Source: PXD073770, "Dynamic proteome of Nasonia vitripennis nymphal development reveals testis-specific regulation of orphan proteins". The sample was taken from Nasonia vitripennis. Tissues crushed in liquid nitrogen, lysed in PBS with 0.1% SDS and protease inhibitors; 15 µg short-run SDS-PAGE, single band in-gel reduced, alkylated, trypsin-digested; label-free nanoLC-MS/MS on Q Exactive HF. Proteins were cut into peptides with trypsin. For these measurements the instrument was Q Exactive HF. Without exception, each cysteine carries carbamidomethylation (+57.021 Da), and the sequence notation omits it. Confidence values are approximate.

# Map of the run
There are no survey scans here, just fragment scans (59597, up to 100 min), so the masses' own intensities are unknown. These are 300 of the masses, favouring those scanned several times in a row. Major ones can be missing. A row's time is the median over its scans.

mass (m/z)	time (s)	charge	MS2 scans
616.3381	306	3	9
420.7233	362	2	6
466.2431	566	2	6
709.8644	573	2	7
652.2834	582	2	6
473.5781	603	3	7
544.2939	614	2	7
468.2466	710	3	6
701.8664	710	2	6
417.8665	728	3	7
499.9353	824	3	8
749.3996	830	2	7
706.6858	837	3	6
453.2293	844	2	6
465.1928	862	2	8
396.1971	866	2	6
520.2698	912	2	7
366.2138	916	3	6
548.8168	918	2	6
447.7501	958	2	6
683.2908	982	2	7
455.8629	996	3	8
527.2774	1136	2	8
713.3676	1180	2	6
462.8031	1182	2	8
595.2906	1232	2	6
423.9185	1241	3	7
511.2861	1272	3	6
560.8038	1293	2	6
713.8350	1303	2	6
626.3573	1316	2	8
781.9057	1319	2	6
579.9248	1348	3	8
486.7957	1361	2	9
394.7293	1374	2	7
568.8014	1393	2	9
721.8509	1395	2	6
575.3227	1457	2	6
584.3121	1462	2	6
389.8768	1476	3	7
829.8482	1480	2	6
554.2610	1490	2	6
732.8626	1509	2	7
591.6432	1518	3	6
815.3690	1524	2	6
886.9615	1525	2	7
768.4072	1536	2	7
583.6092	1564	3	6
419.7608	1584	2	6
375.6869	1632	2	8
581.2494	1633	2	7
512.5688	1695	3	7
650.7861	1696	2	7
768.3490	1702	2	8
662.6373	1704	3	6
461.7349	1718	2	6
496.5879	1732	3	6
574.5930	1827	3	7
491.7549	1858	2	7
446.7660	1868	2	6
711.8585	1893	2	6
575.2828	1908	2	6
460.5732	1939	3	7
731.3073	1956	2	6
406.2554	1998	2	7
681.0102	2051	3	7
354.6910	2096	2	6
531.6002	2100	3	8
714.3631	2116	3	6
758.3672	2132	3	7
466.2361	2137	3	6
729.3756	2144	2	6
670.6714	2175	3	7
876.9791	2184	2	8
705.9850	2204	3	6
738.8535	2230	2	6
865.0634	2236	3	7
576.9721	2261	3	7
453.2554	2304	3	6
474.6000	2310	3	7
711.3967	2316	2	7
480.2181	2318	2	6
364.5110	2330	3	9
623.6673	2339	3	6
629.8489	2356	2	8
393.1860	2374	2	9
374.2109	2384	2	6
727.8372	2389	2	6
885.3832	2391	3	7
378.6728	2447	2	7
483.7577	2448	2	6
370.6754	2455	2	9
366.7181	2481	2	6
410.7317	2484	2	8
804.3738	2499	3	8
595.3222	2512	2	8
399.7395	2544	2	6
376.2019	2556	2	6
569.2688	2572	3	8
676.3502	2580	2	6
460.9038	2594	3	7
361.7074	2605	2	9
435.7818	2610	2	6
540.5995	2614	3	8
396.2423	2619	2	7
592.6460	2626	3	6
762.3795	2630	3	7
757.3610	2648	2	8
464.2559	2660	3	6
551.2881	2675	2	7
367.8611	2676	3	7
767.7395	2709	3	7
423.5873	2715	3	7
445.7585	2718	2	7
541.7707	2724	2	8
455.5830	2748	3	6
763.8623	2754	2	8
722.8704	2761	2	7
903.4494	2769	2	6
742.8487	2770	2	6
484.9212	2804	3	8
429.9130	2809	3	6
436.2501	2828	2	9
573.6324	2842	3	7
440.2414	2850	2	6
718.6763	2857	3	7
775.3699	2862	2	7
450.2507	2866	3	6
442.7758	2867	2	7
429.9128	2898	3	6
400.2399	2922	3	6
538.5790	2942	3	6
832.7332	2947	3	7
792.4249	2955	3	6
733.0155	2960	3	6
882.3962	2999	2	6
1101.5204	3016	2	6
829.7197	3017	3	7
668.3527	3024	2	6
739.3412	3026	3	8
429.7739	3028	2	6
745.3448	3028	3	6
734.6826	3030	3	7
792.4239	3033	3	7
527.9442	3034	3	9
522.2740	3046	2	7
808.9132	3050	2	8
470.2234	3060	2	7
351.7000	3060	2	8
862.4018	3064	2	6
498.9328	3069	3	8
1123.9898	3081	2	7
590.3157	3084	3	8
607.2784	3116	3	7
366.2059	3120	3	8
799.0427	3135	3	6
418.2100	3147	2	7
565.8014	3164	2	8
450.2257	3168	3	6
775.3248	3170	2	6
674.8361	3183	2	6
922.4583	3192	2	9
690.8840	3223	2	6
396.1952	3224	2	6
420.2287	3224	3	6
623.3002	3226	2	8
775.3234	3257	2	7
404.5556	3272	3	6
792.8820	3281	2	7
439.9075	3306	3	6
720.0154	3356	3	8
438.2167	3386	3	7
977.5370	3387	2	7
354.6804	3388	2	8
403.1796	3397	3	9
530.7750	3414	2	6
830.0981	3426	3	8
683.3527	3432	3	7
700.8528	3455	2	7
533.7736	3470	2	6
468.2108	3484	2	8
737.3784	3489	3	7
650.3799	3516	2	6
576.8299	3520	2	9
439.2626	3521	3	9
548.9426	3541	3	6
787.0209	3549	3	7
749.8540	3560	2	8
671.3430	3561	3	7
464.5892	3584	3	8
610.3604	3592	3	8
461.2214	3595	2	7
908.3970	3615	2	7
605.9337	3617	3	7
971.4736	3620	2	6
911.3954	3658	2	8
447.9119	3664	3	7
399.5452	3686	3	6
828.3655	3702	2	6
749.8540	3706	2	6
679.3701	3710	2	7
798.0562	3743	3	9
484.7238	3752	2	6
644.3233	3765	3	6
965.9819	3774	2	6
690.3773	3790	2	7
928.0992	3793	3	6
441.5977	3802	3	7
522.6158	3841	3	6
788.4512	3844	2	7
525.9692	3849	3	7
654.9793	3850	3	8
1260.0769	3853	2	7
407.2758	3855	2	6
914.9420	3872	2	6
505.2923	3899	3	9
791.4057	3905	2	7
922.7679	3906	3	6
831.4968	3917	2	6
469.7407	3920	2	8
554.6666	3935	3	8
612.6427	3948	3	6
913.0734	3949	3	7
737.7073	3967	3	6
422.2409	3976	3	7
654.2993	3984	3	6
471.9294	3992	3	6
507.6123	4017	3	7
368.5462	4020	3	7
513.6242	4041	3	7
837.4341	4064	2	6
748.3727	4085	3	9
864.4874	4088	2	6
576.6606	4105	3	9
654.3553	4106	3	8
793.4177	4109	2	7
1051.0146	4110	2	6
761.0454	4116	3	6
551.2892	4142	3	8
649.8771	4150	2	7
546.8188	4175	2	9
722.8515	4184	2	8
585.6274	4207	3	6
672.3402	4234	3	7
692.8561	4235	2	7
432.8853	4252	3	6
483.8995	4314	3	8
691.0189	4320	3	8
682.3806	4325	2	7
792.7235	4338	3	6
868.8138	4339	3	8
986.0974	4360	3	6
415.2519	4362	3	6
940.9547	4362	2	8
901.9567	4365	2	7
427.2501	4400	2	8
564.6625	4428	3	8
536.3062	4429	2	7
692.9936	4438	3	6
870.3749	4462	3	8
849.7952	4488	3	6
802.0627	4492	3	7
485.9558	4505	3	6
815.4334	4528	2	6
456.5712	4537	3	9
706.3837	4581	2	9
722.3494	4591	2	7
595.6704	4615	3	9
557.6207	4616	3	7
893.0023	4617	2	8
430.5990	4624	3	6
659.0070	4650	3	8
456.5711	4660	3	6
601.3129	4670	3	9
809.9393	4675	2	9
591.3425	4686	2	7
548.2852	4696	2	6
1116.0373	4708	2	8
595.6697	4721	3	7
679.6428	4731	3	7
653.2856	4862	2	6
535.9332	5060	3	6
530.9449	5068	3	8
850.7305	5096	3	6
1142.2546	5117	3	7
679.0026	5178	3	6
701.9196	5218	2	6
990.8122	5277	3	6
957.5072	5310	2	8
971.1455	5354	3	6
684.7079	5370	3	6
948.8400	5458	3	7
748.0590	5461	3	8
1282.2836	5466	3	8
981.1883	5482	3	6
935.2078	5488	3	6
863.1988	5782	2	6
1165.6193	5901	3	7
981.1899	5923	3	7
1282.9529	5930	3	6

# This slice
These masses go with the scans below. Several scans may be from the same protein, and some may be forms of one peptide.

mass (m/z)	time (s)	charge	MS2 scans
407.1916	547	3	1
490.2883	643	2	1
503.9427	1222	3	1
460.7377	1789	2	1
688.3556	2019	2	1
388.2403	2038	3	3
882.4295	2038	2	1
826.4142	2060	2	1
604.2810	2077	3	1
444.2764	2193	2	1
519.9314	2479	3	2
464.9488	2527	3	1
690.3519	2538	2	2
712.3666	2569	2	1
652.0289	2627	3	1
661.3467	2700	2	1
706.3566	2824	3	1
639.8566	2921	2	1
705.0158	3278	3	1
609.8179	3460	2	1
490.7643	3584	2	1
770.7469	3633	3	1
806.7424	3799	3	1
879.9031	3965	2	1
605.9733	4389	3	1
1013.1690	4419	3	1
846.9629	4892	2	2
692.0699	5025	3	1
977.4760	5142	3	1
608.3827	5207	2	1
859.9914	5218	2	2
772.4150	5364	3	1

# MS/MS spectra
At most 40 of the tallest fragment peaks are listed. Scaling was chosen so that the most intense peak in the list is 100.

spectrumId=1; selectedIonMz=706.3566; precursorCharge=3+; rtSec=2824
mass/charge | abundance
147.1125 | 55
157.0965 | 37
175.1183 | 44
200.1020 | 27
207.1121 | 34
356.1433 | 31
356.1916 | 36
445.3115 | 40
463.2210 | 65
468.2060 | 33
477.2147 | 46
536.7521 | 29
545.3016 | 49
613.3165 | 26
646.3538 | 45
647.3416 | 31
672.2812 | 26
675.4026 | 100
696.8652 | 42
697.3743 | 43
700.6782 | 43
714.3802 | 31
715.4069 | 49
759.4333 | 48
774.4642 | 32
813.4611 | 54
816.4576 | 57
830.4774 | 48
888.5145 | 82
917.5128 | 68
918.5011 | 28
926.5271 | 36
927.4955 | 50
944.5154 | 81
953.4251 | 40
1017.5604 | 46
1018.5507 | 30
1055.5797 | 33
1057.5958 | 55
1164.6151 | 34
Fragment assignments: 147.1125 [y1], 445.3115 [y4], 468.2060 [b8-18^2], 477.2147 [b8^2], 675.4026 [y6], 700.6782 [prec-17^3], 774.4642 [y7], 888.5145 [y8], 953.4251 [b8], 1017.5604 [y9], 1164.6151 [y10]
ID: DDSHKQELFENVTEGLKK (90%)
Protein: Achaete scute target 1 (A0A7M7QZ20)
Likely co-fragmented peptide: GVAQIQTGLNNAVK (2+), giving 157.0965 [b2], 356.1916 [b4], 545.3016 [y5], 715.4069 [y7], 816.4576 [y8], 944.5154 [y9], 1057.5958 [y10]

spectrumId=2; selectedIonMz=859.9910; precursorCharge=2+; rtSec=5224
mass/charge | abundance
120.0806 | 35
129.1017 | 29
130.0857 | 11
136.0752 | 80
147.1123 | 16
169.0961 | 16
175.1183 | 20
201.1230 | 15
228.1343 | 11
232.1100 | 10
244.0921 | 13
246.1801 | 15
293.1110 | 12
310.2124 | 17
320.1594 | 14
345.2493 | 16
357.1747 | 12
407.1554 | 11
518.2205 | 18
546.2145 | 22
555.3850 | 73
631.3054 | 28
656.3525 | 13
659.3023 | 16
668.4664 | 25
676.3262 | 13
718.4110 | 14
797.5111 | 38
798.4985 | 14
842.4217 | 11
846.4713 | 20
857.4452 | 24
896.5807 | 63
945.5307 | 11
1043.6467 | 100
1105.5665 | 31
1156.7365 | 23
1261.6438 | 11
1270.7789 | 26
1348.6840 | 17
Fragment assignments: 120.0806 [immonium F], 129.1017 [a2], 130.0857 [y1-17], 136.0752 [immonium Y], 147.1123 [y1], 228.1343 [internal NL], 244.0921 [internal EN], 246.1801 [y2], 293.1110 [internal YE], 310.2124 [internal PIV], 320.1594 [b3], 345.2493 [y3], 357.1747 [internal ENL], 407.1554 [internal YEN], 546.2145 [b5-17], 555.3850 [y5], 659.3023 [b6-17], 668.4664 [y6], 676.3262 [b6], 797.5111 [y7], 896.5807 [y8], 1043.6467 [y9], 1156.7365 [y10], 1261.6438 [b11], 1270.7789 [y11]
ID: VGYENLFVELPIVVK (99%)
Protein: Eukaryotic translation initiation factor 3 subunit H (100120190, A0A7M7LLN4)

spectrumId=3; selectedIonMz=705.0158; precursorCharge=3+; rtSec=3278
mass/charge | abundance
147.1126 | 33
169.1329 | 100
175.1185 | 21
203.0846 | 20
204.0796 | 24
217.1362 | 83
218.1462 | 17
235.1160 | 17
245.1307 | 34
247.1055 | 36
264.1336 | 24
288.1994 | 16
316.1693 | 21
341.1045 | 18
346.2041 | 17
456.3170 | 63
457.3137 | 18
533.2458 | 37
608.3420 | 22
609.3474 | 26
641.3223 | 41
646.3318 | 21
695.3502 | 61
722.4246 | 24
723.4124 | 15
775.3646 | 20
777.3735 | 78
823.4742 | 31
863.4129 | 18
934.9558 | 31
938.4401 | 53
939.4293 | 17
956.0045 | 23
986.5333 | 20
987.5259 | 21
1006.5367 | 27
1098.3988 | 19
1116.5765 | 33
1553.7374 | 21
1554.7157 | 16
Fragment assignments: 147.1126 [y1], 217.1362 [a2], 245.1307 [b2], 316.1693 [b3], 456.3170 [y4], 777.3735 [y14^2], 934.9558 [y17^2], 1553.7374 [y14]
ID: LMAMIPHEESNTTSDPVIK (90%)
Protein: Achaete scute target 1 (A0A7M7QZ20)

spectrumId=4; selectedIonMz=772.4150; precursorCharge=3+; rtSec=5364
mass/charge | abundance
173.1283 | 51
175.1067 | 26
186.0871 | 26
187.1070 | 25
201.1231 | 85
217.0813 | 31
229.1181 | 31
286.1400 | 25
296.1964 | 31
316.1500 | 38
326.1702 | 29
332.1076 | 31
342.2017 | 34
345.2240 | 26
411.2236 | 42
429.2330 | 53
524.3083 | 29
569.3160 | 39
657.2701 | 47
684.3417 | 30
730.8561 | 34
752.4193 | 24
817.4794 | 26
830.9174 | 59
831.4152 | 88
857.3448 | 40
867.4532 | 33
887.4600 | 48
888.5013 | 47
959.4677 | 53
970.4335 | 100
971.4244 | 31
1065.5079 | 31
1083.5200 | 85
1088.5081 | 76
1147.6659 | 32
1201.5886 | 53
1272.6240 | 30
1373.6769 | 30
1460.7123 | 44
Fragment assignments: 173.1283 [a2], 201.1231 [b2], 229.1181 [internal LD], 296.1964 [b3-18], 316.1500 [internal SLD], 342.2017 [internal LDL], 345.2240 [y3], 411.2236 [b4-18], 429.2330 [b4], 524.3083 [b5-18], 569.3160 [y5], 684.3417 [y6], 730.8561 [y13^2], 830.9174 [y15^2], 831.4152 [y7], 887.4600 [y16^2], 959.4677 [y8], 1088.5081 [y9], 1201.5886 [y10], 1272.6240 [y11], 1373.6769 [y12], 1460.7123 [y13]
ID: LSLDLLSLSTALEQFDSHGLR (99%)
Protein: Protein detached (A0A7M7Q8D5)
Likely co-fragmented peptide: SEDPEVAELIISSVG (2+), giving 175.1067 [y2], 217.0813 [b2], 332.1076 [b3], 657.2701 [b6], 888.5013 [y9], 970.4335 [b9], 1083.5200 [b10]

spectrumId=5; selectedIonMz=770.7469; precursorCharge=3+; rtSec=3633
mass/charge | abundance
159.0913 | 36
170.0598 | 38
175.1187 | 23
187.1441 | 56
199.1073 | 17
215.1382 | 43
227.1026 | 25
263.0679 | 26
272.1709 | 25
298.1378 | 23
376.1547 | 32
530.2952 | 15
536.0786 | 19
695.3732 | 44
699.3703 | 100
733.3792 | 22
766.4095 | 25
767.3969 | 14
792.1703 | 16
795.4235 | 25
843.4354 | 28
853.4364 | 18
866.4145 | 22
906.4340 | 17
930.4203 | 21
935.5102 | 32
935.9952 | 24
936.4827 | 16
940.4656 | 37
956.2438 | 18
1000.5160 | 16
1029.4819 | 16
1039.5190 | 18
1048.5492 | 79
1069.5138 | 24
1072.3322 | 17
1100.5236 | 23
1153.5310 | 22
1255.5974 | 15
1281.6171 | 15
Fragment assignments: 187.1441 [a2], 215.1382 [b2], 298.1378 [internal PEA], 699.3703 [y18^3], 795.4235 [y7], 843.4354 [y14^2], 935.5102 [y16^2], 1048.5492 [y18^2], 1153.5310 [y10], 1281.6171 [y11]
ID: LTPEAIKLYKDNEFTSEALK (90%)
Protein: Eukaryotic translation initiation factor 3 subunit H (100120190, A0A7M7LLN4)

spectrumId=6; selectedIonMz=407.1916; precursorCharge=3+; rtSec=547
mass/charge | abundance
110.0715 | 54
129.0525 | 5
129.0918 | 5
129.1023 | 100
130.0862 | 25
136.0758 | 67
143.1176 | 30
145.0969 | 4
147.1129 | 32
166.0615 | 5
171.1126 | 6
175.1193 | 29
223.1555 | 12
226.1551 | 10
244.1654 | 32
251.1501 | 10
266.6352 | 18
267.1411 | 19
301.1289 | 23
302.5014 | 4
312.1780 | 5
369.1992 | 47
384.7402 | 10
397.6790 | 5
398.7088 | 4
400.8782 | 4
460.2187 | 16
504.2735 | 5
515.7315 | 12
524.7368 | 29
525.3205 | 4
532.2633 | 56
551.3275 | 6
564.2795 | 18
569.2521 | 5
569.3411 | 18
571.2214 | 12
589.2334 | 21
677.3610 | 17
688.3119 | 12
Fragment assignments: 110.0715 [immonium H], 136.0758 [immonium Y], 175.1193 [y1], 266.6352 [y4^2], 301.1289 [b2], 312.1780 [y2], 369.1992 [y3], 460.2187 [y9^2], 532.2633 [y4], 571.2214 [b6-18], 589.2334 [b6], 688.3119 [b7]
ID: YHSGSGVYGHR (99%)
Protein: Transketolase-like pyrimidine-binding domain-containing protein (A0A7M7HBB3)

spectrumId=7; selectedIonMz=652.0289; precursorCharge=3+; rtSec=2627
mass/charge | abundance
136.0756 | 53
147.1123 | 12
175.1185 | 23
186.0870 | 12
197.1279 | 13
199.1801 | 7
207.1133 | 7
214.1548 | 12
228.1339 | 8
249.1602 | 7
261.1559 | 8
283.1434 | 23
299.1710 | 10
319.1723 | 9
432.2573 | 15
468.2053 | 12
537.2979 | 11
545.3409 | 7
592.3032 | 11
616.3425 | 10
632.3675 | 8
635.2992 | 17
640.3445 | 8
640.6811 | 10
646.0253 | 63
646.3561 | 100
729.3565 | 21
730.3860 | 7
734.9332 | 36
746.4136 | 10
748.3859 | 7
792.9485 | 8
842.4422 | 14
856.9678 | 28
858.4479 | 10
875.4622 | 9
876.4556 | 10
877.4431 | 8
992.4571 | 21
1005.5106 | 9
Fragment assignments: 175.1185 [y1], 214.1548 [a2], 319.1723 [y3], 432.2573 [y4], 468.2053 [b4-18], 545.3409 [y5], 632.3675 [y6], 646.0253 [prec-18^3], 646.3561 [prec-17^3], 734.9332 [y13^2], 746.4136 [y7], 856.9678 [y15^2], 875.4622 [y8]
ID: QLEDKRPIVENSLLSGR (99%)
Protein: Protein detached (A0A7M7Q8D5)

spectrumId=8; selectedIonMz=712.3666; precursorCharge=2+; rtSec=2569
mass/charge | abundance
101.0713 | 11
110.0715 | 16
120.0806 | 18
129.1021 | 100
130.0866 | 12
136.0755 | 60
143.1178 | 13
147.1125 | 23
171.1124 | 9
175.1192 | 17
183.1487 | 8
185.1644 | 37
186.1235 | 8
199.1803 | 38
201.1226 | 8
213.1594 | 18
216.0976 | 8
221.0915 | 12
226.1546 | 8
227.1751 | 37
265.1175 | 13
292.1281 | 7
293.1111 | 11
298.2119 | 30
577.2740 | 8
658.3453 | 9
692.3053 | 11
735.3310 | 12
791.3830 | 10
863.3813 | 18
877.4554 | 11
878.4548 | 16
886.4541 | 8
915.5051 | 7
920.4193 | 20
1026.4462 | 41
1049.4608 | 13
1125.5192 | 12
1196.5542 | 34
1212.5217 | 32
Fragment assignments: 101.0713 [immonium Q], 136.0755 [immonium Y], 175.1192 [y1], 199.1803 [a2], 227.1751 [b2], 298.2119 [b3], 735.3310 [y6], 863.3813 [y7], 1026.4462 [y8], 1125.5192 [y9], 1196.5542 [y10]
ID: LIAVYQQDDTTR selected as M+1 (99%)
Protein: Protein detached (A0A7M7Q8D5)

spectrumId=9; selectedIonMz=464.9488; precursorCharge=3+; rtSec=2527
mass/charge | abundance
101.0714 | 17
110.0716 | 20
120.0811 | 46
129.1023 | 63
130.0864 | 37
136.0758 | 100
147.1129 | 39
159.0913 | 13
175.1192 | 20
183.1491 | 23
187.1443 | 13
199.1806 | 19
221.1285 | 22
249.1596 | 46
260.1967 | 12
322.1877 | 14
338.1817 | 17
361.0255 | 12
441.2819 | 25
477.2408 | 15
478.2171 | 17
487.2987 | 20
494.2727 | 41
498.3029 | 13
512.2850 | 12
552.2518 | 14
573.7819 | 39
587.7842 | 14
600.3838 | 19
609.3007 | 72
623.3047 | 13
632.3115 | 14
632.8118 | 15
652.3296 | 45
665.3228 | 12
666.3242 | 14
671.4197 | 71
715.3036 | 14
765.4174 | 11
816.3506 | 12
Fragment assignments: 101.0714 [a1], 175.1192 [y1], 441.2819 [y8^2], 487.2987 [y4], 494.2727 [b5-18], 498.3029 [y9^2], 512.2850 [b5], 600.3838 [y5], 671.4197 [y6]
ID: QAVVNPIALSKPR (99%)
Protein: Transketolase-like pyrimidine-binding domain-containing protein (A0A7M7HBB3)

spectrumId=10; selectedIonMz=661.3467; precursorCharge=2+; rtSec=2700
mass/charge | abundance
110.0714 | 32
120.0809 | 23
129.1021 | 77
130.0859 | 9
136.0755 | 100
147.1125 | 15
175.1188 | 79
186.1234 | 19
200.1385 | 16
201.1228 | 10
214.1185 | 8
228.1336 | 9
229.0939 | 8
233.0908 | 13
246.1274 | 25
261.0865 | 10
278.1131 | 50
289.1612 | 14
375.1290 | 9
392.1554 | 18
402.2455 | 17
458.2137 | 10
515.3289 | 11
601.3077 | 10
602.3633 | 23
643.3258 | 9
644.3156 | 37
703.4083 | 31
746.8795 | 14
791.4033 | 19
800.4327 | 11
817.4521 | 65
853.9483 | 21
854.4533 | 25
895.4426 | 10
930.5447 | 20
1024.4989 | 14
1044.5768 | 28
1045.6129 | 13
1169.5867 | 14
Fragment assignments: 136.0755 [immonium Y], 175.1188 [y1], 200.1385 [internal NL-28], 201.1228 [internal SI], 228.1336 [internal NL], 229.0939 [internal NN], 261.0865 [b2-17], 278.1131 [b2], 289.1612 [y2], 375.1290 [b3-17], 392.1554 [b3], 402.2455 [y3], 515.3289 [y4], 602.3633 [y5], 703.4083 [y6], 800.4327 [y7-17], 817.4521 [y7], 1044.5768 [y9]
ID: YNNLNTSIINR (99%)
Protein: Protein detached (A0A7M7Q8D5)

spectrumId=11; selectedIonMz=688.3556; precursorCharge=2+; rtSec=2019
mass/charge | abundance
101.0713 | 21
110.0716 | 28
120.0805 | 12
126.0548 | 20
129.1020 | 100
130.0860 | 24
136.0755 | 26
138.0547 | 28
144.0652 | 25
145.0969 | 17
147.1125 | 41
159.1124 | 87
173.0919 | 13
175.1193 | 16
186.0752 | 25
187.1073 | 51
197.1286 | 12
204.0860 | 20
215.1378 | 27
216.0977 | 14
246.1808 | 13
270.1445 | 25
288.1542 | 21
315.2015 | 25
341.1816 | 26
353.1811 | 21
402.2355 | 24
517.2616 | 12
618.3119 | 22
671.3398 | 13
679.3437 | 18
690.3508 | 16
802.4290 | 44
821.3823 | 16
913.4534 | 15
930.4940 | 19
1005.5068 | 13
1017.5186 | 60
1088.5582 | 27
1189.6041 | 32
Fragment assignments: 101.0713 [immonium Q], 129.1020 [y1-18], 130.0860 [y1-17], 145.0969 [internal TA-28], 147.1125 [y1], 159.1124 [a2], 173.0919 [internal TA], 187.1073 [b2], 216.0977 [internal SQ], 270.1445 [b3-18], 288.1542 [b3], 315.2015 [y3], 341.1816 [b4-18], 402.2355 [y4], 517.2616 [y5], 618.3119 [y6], 671.3398 [y7-18], 679.3437 [prec-18^2], 802.4290 [y8], 913.4534 [y9-17], 930.4940 [y9], 1017.5186 [y10], 1088.5582 [y11], 1189.6041 [y12]
ID: SVTASQLATDSPAK (99%)
Protein: Protein detached (A0A7M7Q8D5)

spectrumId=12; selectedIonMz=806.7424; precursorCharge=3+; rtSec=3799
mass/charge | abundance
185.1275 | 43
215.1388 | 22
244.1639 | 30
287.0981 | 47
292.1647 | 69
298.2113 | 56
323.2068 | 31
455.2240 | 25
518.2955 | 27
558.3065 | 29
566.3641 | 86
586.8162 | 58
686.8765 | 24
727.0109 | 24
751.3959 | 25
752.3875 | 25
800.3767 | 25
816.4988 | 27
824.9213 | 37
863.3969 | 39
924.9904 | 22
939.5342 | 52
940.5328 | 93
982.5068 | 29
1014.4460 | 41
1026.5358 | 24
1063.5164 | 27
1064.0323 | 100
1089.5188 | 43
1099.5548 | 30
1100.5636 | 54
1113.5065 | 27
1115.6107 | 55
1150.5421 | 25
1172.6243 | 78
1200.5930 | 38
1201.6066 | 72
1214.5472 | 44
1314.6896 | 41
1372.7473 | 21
Fragment assignments: 292.1647 [b2], 455.2240 [b3], 518.2955 [y6], 558.3065 [y12^2], 586.8162 [y13^2], 686.8765 [y15^2], 751.3959 [y16^2], 752.3875 [y22^3], 816.4988 [y9], 824.9213 [y17^2], 924.9904 [y19^2], 982.5068 [y20^2], 1064.0323 [y21^2], 1115.6107 [y12], 1172.6243 [y13], 1372.7473 [y15]
ID: YKYDSLFESLGPSDGKITGAAAK (90%)
Protein: Achaete scute target 1 (A0A7M7QZ20)

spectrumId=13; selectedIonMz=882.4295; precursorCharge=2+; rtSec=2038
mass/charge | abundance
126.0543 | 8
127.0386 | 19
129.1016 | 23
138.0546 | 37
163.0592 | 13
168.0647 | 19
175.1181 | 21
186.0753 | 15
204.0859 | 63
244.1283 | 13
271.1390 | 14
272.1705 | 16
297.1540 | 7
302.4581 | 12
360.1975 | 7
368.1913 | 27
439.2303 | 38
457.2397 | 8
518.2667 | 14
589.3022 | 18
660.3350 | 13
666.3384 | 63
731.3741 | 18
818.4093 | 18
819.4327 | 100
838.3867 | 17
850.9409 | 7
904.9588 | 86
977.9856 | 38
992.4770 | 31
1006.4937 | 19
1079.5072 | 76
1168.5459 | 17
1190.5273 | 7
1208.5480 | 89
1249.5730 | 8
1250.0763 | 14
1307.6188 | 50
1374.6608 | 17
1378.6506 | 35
Fragment assignments: 175.1181 [y1], 244.1283 [b3], 271.1390 [internal GAAA], 297.1540 [b4-18], 360.1975 [y4], 368.1913 [b5-18], 439.2303 [b6-18], 457.2397 [b6], 518.2667 [y6], 589.3022 [y7], 660.3350 [y8], 731.3741 [y9], 818.4093 [y10], 992.4770 [y12], 1079.5072 [y13], 1190.5273 [y14-18], 1208.5480 [y14], 1307.6188 [y15], 1378.6506 [y16]
ID: SVGAAAVESSSSAAASAGGAR (99%)
Protein: Protein detached (A0A7M7Q8D5)

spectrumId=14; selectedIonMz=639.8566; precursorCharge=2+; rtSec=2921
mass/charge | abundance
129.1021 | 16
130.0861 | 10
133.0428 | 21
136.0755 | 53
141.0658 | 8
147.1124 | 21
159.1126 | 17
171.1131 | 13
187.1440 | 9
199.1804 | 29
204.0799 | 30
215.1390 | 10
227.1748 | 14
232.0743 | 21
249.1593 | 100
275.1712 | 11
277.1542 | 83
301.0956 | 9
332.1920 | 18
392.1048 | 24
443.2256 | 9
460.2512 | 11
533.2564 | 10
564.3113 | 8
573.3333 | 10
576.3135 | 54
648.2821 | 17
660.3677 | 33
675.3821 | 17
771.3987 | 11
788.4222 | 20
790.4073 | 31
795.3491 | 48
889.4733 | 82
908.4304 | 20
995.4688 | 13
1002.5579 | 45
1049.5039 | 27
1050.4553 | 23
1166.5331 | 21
Fragment assignments: 129.1021 [y1-18], 130.0861 [y1-17], 136.0755 [immonium Y], 147.1124 [y1], 187.1440 [internal IT-28], 215.1390 [internal IT], 249.1593 [a2], 277.1542 [b2], 332.1920 [y3], 443.2256 [y4-17], 460.2512 [y4], 573.3333 [y5], 660.3677 [y6], 771.3987 [y7-17], 788.4222 [y7], 889.4733 [y8], 1002.5579 [y9]
ID: LYITQSLQNAK (99%)
Protein: Eukaryotic translation initiation factor 3 subunit H (100120190, A0A7M7LLN4)
Likely co-fragmented peptide: IGNSLFDEEGAK (2+), giving 171.1131 [b2], 275.1712 [y3], 533.2564 [y5], 648.2821 [y6], 795.3491 [y7], 908.4304 [y8], 995.4688 [y9], 1166.5331 [y11]

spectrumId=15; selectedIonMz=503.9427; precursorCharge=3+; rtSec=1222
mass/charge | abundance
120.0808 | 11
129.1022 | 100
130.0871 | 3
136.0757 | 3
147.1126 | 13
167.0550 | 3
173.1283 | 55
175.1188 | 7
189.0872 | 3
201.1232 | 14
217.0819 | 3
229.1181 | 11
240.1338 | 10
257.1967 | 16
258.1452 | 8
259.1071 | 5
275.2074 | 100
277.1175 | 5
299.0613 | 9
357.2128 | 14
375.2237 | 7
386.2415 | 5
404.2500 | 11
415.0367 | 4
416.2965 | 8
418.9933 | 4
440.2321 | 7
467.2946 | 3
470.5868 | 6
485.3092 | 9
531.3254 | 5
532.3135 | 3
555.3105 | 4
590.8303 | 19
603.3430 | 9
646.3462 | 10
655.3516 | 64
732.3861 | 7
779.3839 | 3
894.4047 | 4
Fragment assignments: 173.1283 [a2], 175.1188 [y1], 201.1232 [b2], 357.2128 [internal DKI], 416.2965 [y3], 531.3254 [y4], 555.3105 [y9^2], 590.8303 [y10^2], 646.3462 [y5], 655.3516 [y11^2]
ID: SIEALRGHDDKIR (99%)
Protein: Achaete scute target 1 (A0A7M7QZ20)

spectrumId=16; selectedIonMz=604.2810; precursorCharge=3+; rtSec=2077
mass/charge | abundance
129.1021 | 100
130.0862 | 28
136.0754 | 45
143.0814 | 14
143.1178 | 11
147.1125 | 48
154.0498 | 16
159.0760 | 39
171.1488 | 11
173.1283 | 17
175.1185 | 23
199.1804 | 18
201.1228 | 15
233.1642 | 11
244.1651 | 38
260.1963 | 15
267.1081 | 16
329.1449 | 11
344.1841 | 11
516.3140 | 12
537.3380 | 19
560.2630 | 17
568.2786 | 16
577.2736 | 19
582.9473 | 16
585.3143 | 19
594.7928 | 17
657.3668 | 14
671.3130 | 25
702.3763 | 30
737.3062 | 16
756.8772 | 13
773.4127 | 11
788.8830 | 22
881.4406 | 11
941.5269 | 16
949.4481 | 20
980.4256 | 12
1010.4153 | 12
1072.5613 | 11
Fragment assignments: 129.1021 [y1-18], 130.0862 [y1-17], 147.1125 [y1], 260.1963 [y2], 582.9473 [prec-64^3], 702.3763 [y6], 788.8830 [y13^2]
ID: SM[Oxidation]M[Oxidation]DRVDELNQEAIK (90%)
Protein: Eukaryotic translation initiation factor 3 subunit H (100120190, A0A7M7LLN4)

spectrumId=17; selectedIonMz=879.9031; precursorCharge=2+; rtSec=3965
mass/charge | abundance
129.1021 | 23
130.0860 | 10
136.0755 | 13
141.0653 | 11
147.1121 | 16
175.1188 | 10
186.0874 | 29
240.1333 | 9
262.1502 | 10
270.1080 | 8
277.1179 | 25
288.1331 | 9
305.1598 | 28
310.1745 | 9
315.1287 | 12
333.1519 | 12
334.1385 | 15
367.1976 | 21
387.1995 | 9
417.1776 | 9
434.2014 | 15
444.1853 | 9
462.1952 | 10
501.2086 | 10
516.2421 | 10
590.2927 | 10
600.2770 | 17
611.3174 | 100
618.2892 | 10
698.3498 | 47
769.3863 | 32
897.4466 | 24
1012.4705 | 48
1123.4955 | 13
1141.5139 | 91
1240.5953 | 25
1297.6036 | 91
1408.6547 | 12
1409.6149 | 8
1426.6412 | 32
Fragment assignments: 129.1021 [y1-18], 130.0860 [y1-17], 136.0755 [immonium Y], 147.1121 [y1], 186.0874 [b3], 277.1179 [internal FE], 305.1598 [a4], 310.1745 [y2], 315.1287 [internal DQA], 333.1519 [b4], 334.1385 [internal FEG], 367.1976 [y3], 434.2014 [a5], 444.1853 [b5-18], 462.1952 [b5], 501.2086 [b6-18], 590.2927 [a7], 600.2770 [b7-18], 611.3174 [y5], 618.2892 [b7], 698.3498 [y6], 769.3863 [y7], 897.4466 [y8], 1012.4705 [y9], 1123.4955 [y10-18], 1141.5139 [y10], 1240.5953 [y11], 1297.6036 [y12], 1408.6547 [y13-18], 1409.6149 [y13-17], 1426.6412 [y13]
ID: GGAFEGVEDQASPFGYK (99%)
Protein: Achaete scute target 1 (A0A7M7QZ20)

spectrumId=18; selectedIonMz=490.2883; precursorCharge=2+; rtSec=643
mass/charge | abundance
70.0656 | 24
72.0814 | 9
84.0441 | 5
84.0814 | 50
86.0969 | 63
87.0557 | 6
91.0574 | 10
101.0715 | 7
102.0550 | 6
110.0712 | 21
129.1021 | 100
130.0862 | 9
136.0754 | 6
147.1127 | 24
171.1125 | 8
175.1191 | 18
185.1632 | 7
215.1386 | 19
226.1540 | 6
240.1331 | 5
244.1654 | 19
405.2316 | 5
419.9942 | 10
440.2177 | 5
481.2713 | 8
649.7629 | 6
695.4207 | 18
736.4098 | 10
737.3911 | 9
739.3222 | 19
Fragment assignments: 70.0656 [immonium P], 84.0814 [immonium K-17], 86.0969 [immonium L/I], 87.0557 [immonium N], 129.1021 [y1-18], 130.0862 [y1-17], 147.1127 [y1], 171.1125 [b2], 226.1540 [y2-18], 244.1654 [y2], 405.2316 [y7^2], 695.4207 [y6], 736.4098 [b7]
ID: LGNPRPTPK (98%)
Protein: Protein Smaug (100118068, A0A7M7H7S6)

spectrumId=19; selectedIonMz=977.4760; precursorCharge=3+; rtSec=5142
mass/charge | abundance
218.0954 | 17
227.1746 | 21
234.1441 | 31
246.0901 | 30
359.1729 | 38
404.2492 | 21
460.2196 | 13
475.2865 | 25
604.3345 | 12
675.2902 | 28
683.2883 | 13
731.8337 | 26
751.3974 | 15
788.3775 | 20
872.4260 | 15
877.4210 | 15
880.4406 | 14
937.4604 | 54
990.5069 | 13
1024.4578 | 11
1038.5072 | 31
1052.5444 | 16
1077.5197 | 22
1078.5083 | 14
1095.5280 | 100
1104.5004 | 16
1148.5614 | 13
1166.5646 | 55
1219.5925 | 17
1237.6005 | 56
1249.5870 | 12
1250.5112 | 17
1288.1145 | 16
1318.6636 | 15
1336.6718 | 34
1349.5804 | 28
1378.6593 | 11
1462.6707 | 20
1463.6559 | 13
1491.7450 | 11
Fragment assignments: -
ID: unidentified

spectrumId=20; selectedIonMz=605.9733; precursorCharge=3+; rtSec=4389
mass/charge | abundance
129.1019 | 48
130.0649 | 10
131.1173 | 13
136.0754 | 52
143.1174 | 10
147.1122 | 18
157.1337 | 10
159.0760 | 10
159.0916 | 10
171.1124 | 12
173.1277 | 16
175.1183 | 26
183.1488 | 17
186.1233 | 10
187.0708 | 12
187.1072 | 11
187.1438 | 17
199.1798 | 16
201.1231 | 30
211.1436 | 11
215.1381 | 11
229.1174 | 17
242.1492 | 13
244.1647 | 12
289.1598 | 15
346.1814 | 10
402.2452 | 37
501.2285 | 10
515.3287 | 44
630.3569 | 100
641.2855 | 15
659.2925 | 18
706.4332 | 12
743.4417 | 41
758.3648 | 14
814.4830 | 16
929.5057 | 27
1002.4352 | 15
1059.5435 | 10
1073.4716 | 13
Fragment assignments: 159.0760 [a2], 173.1277 [internal TV-28], 175.1183 [y1], 187.0708 [b2], 201.1231 [internal TV], 229.1174 [internal VE], 289.1598 [y2], 402.2452 [y3], 501.2285 [b5], 515.3287 [y4], 630.3569 [y5], 641.2855 [b7-18], 659.2925 [b7], 743.4417 [y6], 758.3648 [b8], 814.4830 [y7], 929.5057 [y8], 1002.4352 [b10], 1073.4716 [b11]
ID: ADKADGTVEDALDILNR (99%)
Protein: Transketolase-like pyrimidine-binding domain-containing protein (A0A7M7HBB3)

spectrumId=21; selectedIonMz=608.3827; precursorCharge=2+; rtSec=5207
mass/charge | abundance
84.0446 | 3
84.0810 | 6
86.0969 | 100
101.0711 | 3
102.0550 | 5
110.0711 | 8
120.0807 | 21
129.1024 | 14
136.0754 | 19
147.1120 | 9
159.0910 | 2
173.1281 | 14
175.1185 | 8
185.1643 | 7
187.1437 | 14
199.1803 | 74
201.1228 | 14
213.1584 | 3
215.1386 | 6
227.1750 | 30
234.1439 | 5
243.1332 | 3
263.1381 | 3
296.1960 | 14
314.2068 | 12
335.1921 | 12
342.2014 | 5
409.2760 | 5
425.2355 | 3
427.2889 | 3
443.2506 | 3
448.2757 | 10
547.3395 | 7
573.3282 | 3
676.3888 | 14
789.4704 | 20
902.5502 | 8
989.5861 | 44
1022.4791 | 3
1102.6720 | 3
Fragment assignments: 84.0446 [immonium E-18], 84.0810 [immonium K-17], 86.0969 [immonium L/I], 102.0550 [immonium E], 129.1024 [y1-18], 147.1120 [y1], 173.1281 [internal LS-28], 185.1643 [internal VL-28], 187.1437 [internal LT-28], 199.1803 [a2], 201.1228 [internal LS], 213.1584 [internal VL], 215.1386 [internal LT], 227.1750 [b2], 234.1439 [y2], 243.1332 [internal LE], 296.1960 [b3-18], 314.2068 [b3], 335.1921 [y3], 342.2014 [internal LEV], 409.2760 [b4-18], 427.2889 [b4], 443.2506 [internal SLLE], 448.2757 [y4], 547.3395 [y5], 676.3888 [y6], 789.4704 [y7], 902.5502 [y8], 989.5861 [y9], 1102.6720 [y10]
ID: LLSLLEVLTSK (99%)
Protein: Protein detached (A0A7M7Q8D5)

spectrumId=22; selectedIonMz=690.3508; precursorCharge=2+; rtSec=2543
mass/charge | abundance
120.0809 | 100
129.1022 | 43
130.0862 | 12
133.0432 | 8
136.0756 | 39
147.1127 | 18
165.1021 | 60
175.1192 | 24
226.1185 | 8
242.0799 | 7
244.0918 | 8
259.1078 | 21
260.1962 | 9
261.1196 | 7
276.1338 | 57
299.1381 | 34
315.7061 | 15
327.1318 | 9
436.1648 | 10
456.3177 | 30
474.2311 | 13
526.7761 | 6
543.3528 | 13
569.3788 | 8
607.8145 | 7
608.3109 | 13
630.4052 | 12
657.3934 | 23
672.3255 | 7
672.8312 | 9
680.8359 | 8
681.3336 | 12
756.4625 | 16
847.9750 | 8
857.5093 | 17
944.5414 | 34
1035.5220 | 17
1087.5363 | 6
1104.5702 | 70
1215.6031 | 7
Fragment assignments: 120.0809 [immonium F], 129.1022 [y1-18], 130.0862 [y1-17], 133.0432 [immonium C(cam)], 147.1127 [y1], 259.1078 [b2-17], 260.1962 [y2], 276.1338 [b2], 436.1648 [b3], 456.3177 [y4], 543.3528 [y5], 607.8145 [y11-18^2], 608.3109 [y11-17^2], 657.3934 [y6], 756.4625 [y7], 857.5093 [y8], 944.5414 [y9], 1087.5363 [y10-17], 1104.5702 [y10]
ID: FQCSTVNSPVLK (99%)
Protein: Achaete scute target 1 (A0A7M7QZ20)

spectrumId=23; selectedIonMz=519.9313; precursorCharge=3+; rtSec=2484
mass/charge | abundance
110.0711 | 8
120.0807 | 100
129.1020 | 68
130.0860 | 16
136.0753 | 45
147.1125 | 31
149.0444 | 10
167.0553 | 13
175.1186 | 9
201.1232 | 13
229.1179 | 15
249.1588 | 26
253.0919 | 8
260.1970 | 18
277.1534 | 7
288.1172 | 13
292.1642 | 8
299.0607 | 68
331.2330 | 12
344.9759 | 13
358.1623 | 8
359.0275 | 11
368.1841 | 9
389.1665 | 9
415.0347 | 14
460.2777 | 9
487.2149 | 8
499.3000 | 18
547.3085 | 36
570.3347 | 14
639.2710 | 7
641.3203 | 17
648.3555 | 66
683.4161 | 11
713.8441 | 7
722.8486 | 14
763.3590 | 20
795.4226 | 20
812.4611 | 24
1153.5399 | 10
Fragment assignments: 120.0807 [immonium F], 129.1020 [y1-18], 130.0860 [y1-17], 136.0753 [immonium Y], 147.1125 [y1], 249.1588 [a2], 260.1970 [y2], 277.1534 [b2], 288.1172 [internal SEA], 292.1642 [internal YK], 331.2330 [y3], 389.1665 [internal TSEA], 460.2777 [y4], 487.2149 [internal KDNE], 547.3085 [y5], 641.3203 [y11^2], 648.3555 [y6], 713.8441 [y12-18^2], 722.8486 [y12^2], 763.3590 [b6], 795.4226 [y7], 1153.5399 [y10]
ID: LYKDNEFTSEALK (99%)
Protein: Eukaryotic translation initiation factor 3 subunit H (100120190, A0A7M7LLN4)
Likely co-fragmented peptide: VEELAPNLR (2+), giving 175.1186 [y1], 229.1179 [b2], 358.1623 [b3], 499.3000 [y4], 570.3347 [y5], 683.4161 [y6], 812.4611 [y7]

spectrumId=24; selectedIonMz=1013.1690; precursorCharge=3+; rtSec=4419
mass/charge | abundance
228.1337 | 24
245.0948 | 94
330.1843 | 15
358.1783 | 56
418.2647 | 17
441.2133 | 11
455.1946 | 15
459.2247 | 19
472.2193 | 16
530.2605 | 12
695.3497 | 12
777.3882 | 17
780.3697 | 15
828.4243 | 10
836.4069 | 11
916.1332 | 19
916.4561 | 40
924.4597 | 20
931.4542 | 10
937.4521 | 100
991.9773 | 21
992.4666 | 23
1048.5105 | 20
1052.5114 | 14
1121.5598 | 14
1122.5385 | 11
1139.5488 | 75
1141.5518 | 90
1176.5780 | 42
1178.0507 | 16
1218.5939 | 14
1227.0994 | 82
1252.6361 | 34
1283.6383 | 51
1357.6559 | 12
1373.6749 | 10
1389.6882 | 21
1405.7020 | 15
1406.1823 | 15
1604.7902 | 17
Fragment assignments: 228.1337 [b2], 245.0948 [internal PM[Oxidation]], 358.1783 [internal PM[Oxidation]I], 418.2647 [y4], 455.1946 [b4-17], 459.2247 [internal PM[Oxidation]IT], 472.2193 [b4], 530.2605 [internal PM[Oxidation]ITA], 695.3497 [y12^2], 777.3882 [y7], 924.4597 [y8], 937.4521 [y25^3], 991.9773 [y17^2], 1048.5105 [y18^2], 1052.5114 [y9], 1122.5385 [y10-17], 1139.5488 [y10], 1176.5780 [y21^2], 1218.5939 [y22-17^2], 1227.0994 [y22^2], 1252.6361 [y11], 1283.6383 [y23^2], 1373.6749 [y25-64^2], 1389.6882 [y12], 1405.7020 [y25^2], 1604.7902 [y14]
ID: LNPM[Oxidation]ITAGQINTYSQHISQFCAQSLAK (99%)
Protein: Eukaryotic translation initiation factor 3 subunit H (100120190, A0A7M7LLN4)

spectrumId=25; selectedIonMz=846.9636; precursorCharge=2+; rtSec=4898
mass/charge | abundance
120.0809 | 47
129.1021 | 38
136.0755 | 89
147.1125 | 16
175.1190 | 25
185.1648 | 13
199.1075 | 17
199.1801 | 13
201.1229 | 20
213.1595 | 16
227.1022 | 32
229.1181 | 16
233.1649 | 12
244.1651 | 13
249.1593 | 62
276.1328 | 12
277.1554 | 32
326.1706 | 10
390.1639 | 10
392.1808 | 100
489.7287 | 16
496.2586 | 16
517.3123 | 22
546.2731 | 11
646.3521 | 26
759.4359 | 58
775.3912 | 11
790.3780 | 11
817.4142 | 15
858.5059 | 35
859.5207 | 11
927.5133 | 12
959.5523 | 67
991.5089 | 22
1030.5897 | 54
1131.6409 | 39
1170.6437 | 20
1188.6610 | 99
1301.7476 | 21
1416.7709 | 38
Fragment assignments: 136.0755 [immonium Y], 175.1190 [y1], 185.1648 [internal VL-28], 201.1229 [internal TV], 213.1595 [internal VL], 229.1181 [internal LD], 249.1593 [a2], 277.1554 [b2], 392.1808 [b3], 517.3123 [y4], 646.3521 [y5], 759.4359 [y6], 817.4142 [b8-18], 858.5059 [y7], 959.5523 [y8], 1030.5897 [y9], 1131.6409 [y10], 1170.6437 [y11-18], 1188.6610 [y11], 1301.7476 [y12], 1416.7709 [y13]
ID: YLDLGTATVLETQLR (99%)
Protein: Eukaryotic translation initiation factor 3 subunit H (100120190, A0A7M7LLN4)

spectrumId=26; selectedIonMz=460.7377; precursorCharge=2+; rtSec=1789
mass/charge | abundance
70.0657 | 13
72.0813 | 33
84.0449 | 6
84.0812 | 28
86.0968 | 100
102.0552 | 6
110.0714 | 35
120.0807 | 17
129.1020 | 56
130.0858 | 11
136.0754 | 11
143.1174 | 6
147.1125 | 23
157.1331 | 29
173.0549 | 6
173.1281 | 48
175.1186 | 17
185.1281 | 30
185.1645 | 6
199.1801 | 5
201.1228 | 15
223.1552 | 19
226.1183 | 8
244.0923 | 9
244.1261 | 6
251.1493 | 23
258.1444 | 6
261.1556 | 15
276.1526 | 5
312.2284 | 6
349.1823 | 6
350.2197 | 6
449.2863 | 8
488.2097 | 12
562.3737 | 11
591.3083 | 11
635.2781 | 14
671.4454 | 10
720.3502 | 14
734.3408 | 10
Fragment assignments: 84.0449 [immonium E-18], 86.0968 [immonium L/I], 102.0552 [immonium E], 173.1281 [a2], 175.1186 [y1], 201.1228 [b2], 349.1823 [y3], 591.3083 [y5], 720.3502 [y6]
ID: SLEELSSR (99%)
Protein: Protein detached (A0A7M7Q8D5)
Likely co-fragmented peptide: HLVVLVNK (2+), giving 147.1125 [y1], 251.1493 [b2], 261.1556 [y2], 350.2197 [b3], 449.2863 [b4], 562.3737 [b5], 671.4454 [y6]

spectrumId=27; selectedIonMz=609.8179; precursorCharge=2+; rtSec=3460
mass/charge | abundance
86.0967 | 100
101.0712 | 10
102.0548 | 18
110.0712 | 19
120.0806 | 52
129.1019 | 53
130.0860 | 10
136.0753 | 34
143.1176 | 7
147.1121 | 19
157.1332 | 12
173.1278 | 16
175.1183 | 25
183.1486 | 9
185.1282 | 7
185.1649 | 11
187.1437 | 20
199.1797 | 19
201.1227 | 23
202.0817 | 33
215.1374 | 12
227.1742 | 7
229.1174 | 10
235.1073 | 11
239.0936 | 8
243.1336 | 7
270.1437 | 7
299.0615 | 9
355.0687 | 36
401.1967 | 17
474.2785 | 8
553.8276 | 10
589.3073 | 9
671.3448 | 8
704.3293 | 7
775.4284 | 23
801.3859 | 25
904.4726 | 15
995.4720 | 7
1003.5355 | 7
Fragment assignments: 86.0967 [immonium L/I], 102.0548 [immonium E], 175.1183 [y1], 202.0817 [b2], 775.4284 [y7], 904.4726 [y8]
ID: SNLESALELSR (90%)
Protein: Protein detached (A0A7M7Q8D5)

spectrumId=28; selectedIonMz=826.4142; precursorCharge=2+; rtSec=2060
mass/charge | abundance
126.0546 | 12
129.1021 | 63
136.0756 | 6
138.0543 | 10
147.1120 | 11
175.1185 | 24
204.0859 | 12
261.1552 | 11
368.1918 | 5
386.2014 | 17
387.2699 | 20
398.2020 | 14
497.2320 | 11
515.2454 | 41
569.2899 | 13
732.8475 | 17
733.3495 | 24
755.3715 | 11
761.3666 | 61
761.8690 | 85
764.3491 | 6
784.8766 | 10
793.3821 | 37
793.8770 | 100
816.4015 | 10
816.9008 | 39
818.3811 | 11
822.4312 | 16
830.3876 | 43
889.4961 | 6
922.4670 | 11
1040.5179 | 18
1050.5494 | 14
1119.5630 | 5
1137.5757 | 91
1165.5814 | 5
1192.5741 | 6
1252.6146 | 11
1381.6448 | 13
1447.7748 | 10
Fragment assignments: 129.1021 [y1-18], 147.1120 [y1], 261.1552 [y2], 368.1918 [b4-18], 386.2014 [b4], 497.2320 [b5-18], 515.2454 [b5], 569.2899 [y10^2], 755.3715 [y13^2], 822.4312 [b8], 830.3876 [y7], 1040.5179 [y9], 1119.5630 [y10-18], 1137.5757 [y10], 1381.6448 [y12]
ID: AAKDEPPLPEDDINK (99%)
Protein: Eukaryotic translation initiation factor 3 subunit H (100120190, A0A7M7LLN4)
Likely co-fragmented peptide: KGPDSDKEGFSDLVR (2+), giving 175.1185 [y1], 387.2699 [y3], 398.2020 [b4], 1050.5494 [y9], 1165.5814 [y10], 1252.6146 [y11]

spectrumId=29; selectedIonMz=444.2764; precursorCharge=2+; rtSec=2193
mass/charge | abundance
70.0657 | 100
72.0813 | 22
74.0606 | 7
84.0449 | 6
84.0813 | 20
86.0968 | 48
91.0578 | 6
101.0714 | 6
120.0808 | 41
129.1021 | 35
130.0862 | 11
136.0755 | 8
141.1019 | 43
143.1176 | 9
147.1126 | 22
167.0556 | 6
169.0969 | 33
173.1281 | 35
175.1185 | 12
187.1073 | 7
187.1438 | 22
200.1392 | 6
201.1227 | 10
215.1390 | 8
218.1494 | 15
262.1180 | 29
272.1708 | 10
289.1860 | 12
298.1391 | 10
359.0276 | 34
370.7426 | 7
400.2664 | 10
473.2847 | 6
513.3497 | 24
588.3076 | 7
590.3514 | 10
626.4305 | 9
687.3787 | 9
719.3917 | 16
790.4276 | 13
Fragment assignments: 70.0657 [immonium P], 84.0813 [immonium K-17], 86.0968 [immonium L/I], 120.0808 [immonium F], 175.1185 [y1], 262.1180 [b2], 272.1708 [y2], 370.7426 [y6^2], 400.2664 [y3], 513.3497 [y4], 626.4305 [y5]
ID: FNILKPR (99%)
Protein: Achaete scute target 1 (A0A7M7QZ20)

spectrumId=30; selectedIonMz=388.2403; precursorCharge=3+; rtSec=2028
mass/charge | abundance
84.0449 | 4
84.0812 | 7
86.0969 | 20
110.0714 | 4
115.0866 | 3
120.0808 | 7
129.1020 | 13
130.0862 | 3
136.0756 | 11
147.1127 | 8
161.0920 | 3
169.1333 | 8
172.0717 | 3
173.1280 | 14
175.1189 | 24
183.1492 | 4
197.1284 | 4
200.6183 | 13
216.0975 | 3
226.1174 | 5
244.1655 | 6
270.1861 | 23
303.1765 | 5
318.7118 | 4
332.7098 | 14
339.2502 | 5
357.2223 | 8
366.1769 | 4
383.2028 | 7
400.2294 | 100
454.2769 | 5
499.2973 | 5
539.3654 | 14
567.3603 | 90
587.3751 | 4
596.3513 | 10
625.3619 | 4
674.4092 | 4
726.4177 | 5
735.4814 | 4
Fragment assignments: 84.0449 [immonium Q-17], 86.0969 [immonium L/I], 169.1333 [internal PV-28], 173.1280 [a2], 175.1189 [y1], 197.1284 [internal PV], 200.6183 [y3^2], 226.1174 [internal PQ], 303.1765 [y2], 332.7098 [b6^2], 357.2223 [b3], 383.2028 [y3-17], 400.2294 [y3], 454.2769 [b4], 499.2973 [y4], 539.3654 [a5], 567.3603 [b5], 596.3513 [y5]
ID: SLRPIPVPQR (99%)
Protein: Eukaryotic translation initiation factor 3 subunit H (100120190, A0A7M7LLN4)

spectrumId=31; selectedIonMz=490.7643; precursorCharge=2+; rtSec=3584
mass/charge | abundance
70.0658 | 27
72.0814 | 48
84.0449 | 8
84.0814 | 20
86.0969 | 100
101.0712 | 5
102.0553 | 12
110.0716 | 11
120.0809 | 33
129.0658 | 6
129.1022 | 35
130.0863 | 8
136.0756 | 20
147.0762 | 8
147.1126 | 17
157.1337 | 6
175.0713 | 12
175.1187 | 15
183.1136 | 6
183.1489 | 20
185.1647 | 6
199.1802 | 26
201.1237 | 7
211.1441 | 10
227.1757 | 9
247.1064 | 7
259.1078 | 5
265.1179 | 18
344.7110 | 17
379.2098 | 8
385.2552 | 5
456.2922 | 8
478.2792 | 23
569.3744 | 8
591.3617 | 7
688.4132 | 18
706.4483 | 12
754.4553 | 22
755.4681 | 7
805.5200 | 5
Fragment assignments: 70.0658 [immonium P], 72.0814 [immonium V], 84.0449 [immonium E-18], 86.0969 [immonium L/I], 102.0553 [a1], 120.0809 [immonium F], 136.0756 [immonium Y], 175.1187 [y1], 183.1489 [internal PI-28], 211.1441 [internal PI], 265.1179 [a2], 344.7110 [y6^2], 379.2098 [y3], 478.2792 [y4], 591.3617 [y5], 688.4132 [y6]
ID: EYPIVGFR (99%)
Protein: Protein detached (A0A7M7Q8D5)

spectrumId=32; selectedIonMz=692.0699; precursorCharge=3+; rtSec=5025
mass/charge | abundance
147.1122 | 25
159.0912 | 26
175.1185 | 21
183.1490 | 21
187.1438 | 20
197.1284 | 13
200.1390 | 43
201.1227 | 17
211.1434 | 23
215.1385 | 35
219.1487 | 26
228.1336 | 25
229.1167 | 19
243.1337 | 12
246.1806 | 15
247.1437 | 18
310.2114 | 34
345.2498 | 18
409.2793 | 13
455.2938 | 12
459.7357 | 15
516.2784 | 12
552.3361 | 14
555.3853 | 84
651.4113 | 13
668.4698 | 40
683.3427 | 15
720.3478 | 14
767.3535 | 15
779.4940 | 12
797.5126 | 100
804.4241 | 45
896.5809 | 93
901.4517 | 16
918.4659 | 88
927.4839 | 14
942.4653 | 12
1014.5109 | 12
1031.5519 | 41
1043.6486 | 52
Compared with scan 2, the neutral mass is about 355.22 Da heavier. Recurring here: that scan's y1, y2, y3, y5, y6, y7, y8 and y9. Shifted by that mass: that scan's b6 to 1031.5519 (b9 here).
Fragment assignments: 147.1122 [y1], 183.1490 [internal LP-28], 200.1390 [a2], 201.1227 [internal VE-28], 211.1434 [internal LP], 215.1385 [internal EL-28], 219.1487 [b4-18^2], 228.1336 [b2], 229.1167 [internal VE], 243.1337 [internal EL], 246.1806 [y2], 247.1437 [internal FV], 310.2114 [internal PIV], 345.2498 [y3], 409.2793 [internal PIVV], 455.2938 [b4], 459.7357 [b8^2], 516.2784 [b9^2], 555.3853 [y5], 668.4698 [y6], 779.4940 [y7-18], 797.5126 [y7], 804.4241 [b7], 896.5809 [y8], 918.4659 [b8], 1031.5519 [b9], 1043.6486 [y9]
ID: NLKVGYENLFVELPIVVK (99%)
Protein: Eukaryotic translation initiation factor 3 subunit H (100120190, A0A7M7LLN4)

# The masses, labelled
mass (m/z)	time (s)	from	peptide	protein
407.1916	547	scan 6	YHSGSGVYGHR	Transketolase-like pyrimidine-binding domain-containing protein (A0A7M7HBB3)
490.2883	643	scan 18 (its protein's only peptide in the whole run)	LGNPRPTPK	Protein Smaug (A0A7M7H7S6) (rests on one peptide)
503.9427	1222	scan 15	SIEALRGHDDKIR	Achaete scute target 1 (A0A7M7QZ20)
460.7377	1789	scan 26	SLEELSSR	Protein detached (A0A7M7Q8D5)
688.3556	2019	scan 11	SVTASQLATDSPAK	Protein detached (A0A7M7Q8D5)
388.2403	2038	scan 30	SLRPIPVPQR	Eukaryotic translation initiation factor 3 subunit H (A0A7M7LLN4)
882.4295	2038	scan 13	SVGAAAVESSSSAAASAGGAR	Protein detached (A0A7M7Q8D5)
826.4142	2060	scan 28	AAKDEPPLPEDDINK	Eukaryotic translation initiation factor 3 subunit H (A0A7M7LLN4)
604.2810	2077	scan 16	SM[Oxidation]M[Oxidation]DRVDELNQEAIK	Eukaryotic translation initiation factor 3 subunit H (A0A7M7LLN4)
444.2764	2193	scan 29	FNILKPR	Achaete scute target 1 (A0A7M7QZ20)
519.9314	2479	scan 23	LYKDNEFTSEALK	Eukaryotic translation initiation factor 3 subunit H (A0A7M7LLN4)
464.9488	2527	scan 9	QAVVNPIALSKPR	Transketolase-like pyrimidine-binding domain-containing protein (A0A7M7HBB3)
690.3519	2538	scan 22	FQCSTVNSPVLK	Achaete scute target 1 (A0A7M7QZ20)
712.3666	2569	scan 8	LIAVYQQDDTTR selected as M+1	Protein detached (A0A7M7Q8D5)
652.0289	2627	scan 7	QLEDKRPIVENSLLSGR	Protein detached (A0A7M7Q8D5)
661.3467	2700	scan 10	YNNLNTSIINR	Protein detached (A0A7M7Q8D5)
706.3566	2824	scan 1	DDSHKQELFENVTEGLKK	Achaete scute target 1 (A0A7M7QZ20)
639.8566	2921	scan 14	LYITQSLQNAK	Eukaryotic translation initiation factor 3 subunit H (A0A7M7LLN4)
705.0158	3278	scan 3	LMAMIPHEESNTTSDPVIK	Achaete scute target 1 (A0A7M7QZ20)
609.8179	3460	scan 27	SNLESALELSR	Protein detached (A0A7M7Q8D5)
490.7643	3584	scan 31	EYPIVGFR	Protein detached (A0A7M7Q8D5)
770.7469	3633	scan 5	LTPEAIKLYKDNEFTSEALK	Eukaryotic translation initiation factor 3 subunit H (A0A7M7LLN4)
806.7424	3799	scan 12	YKYDSLFESLGPSDGKITGAAAK	Achaete scute target 1 (A0A7M7QZ20)
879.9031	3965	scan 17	GGAFEGVEDQASPFGYK	Achaete scute target 1 (A0A7M7QZ20)
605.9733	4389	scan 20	ADKADGTVEDALDILNR	Transketolase-like pyrimidine-binding domain-containing protein (A0A7M7HBB3)
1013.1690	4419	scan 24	LNPM[Oxidation]ITAGQINTYSQHISQFCAQSLAK	Eukaryotic translation initiation factor 3 subunit H (A0A7M7LLN4)
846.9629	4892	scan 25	YLDLGTATVLETQLR	Eukaryotic translation initiation factor 3 subunit H (A0A7M7LLN4)
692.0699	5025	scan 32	NLKVGYENLFVELPIVVK	Eukaryotic translation initiation factor 3 subunit H (A0A7M7LLN4)
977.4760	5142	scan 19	unknown	-
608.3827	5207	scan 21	LLSLLEVLTSK	Protein detached (A0A7M7Q8D5)
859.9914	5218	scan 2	VGYENLFVELPIVVK	Eukaryotic translation initiation factor 3 subunit H (A0A7M7LLN4)
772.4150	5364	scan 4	LSLDLLSLSTALEQFDSHGLR	Protein detached (A0A7M7Q8D5)

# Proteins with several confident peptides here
- Scans 1, 3, 12, 15, 17, 22 and 29: 7 peptides of Achaete scute target 1 (A0A7M7QZ20). These scans cover residues 8-25, 134-145, 201-213, 369-375, 391-426 and 447-469 of its 538 residues.
- Scans 2, 5, 14, 16, 23, 24, 25, 28, 30 and 32: 10 peptides of Eukaryotic translation initiation factor 3 subunit H (100120190, A0A7M7LLN4). These scans cover residues 148-185, 209-238 and 268-330 of its 337 residues.
- Scans 4, 7, 8, 10, 11, 13, 21, 26, 27 and 31: 10 peptides of Protein detached (A0A7M7Q8D5). These scans cover residues 88-98, 1561-1571, 2857-2877, 3073-3084, 3096-3106, 3281-3297, 3376-3383, 3554-3574, 3755-3762 and 4029-4042 of its 4131 residues.
- Scans 6, 9 and 20: 3 peptides of Transketolase-like pyrimidine-binding domain-containing protein (A0A7M7HBB3). These scans cover residues 37-47, 84-96 and 122-138 of its 933 residues.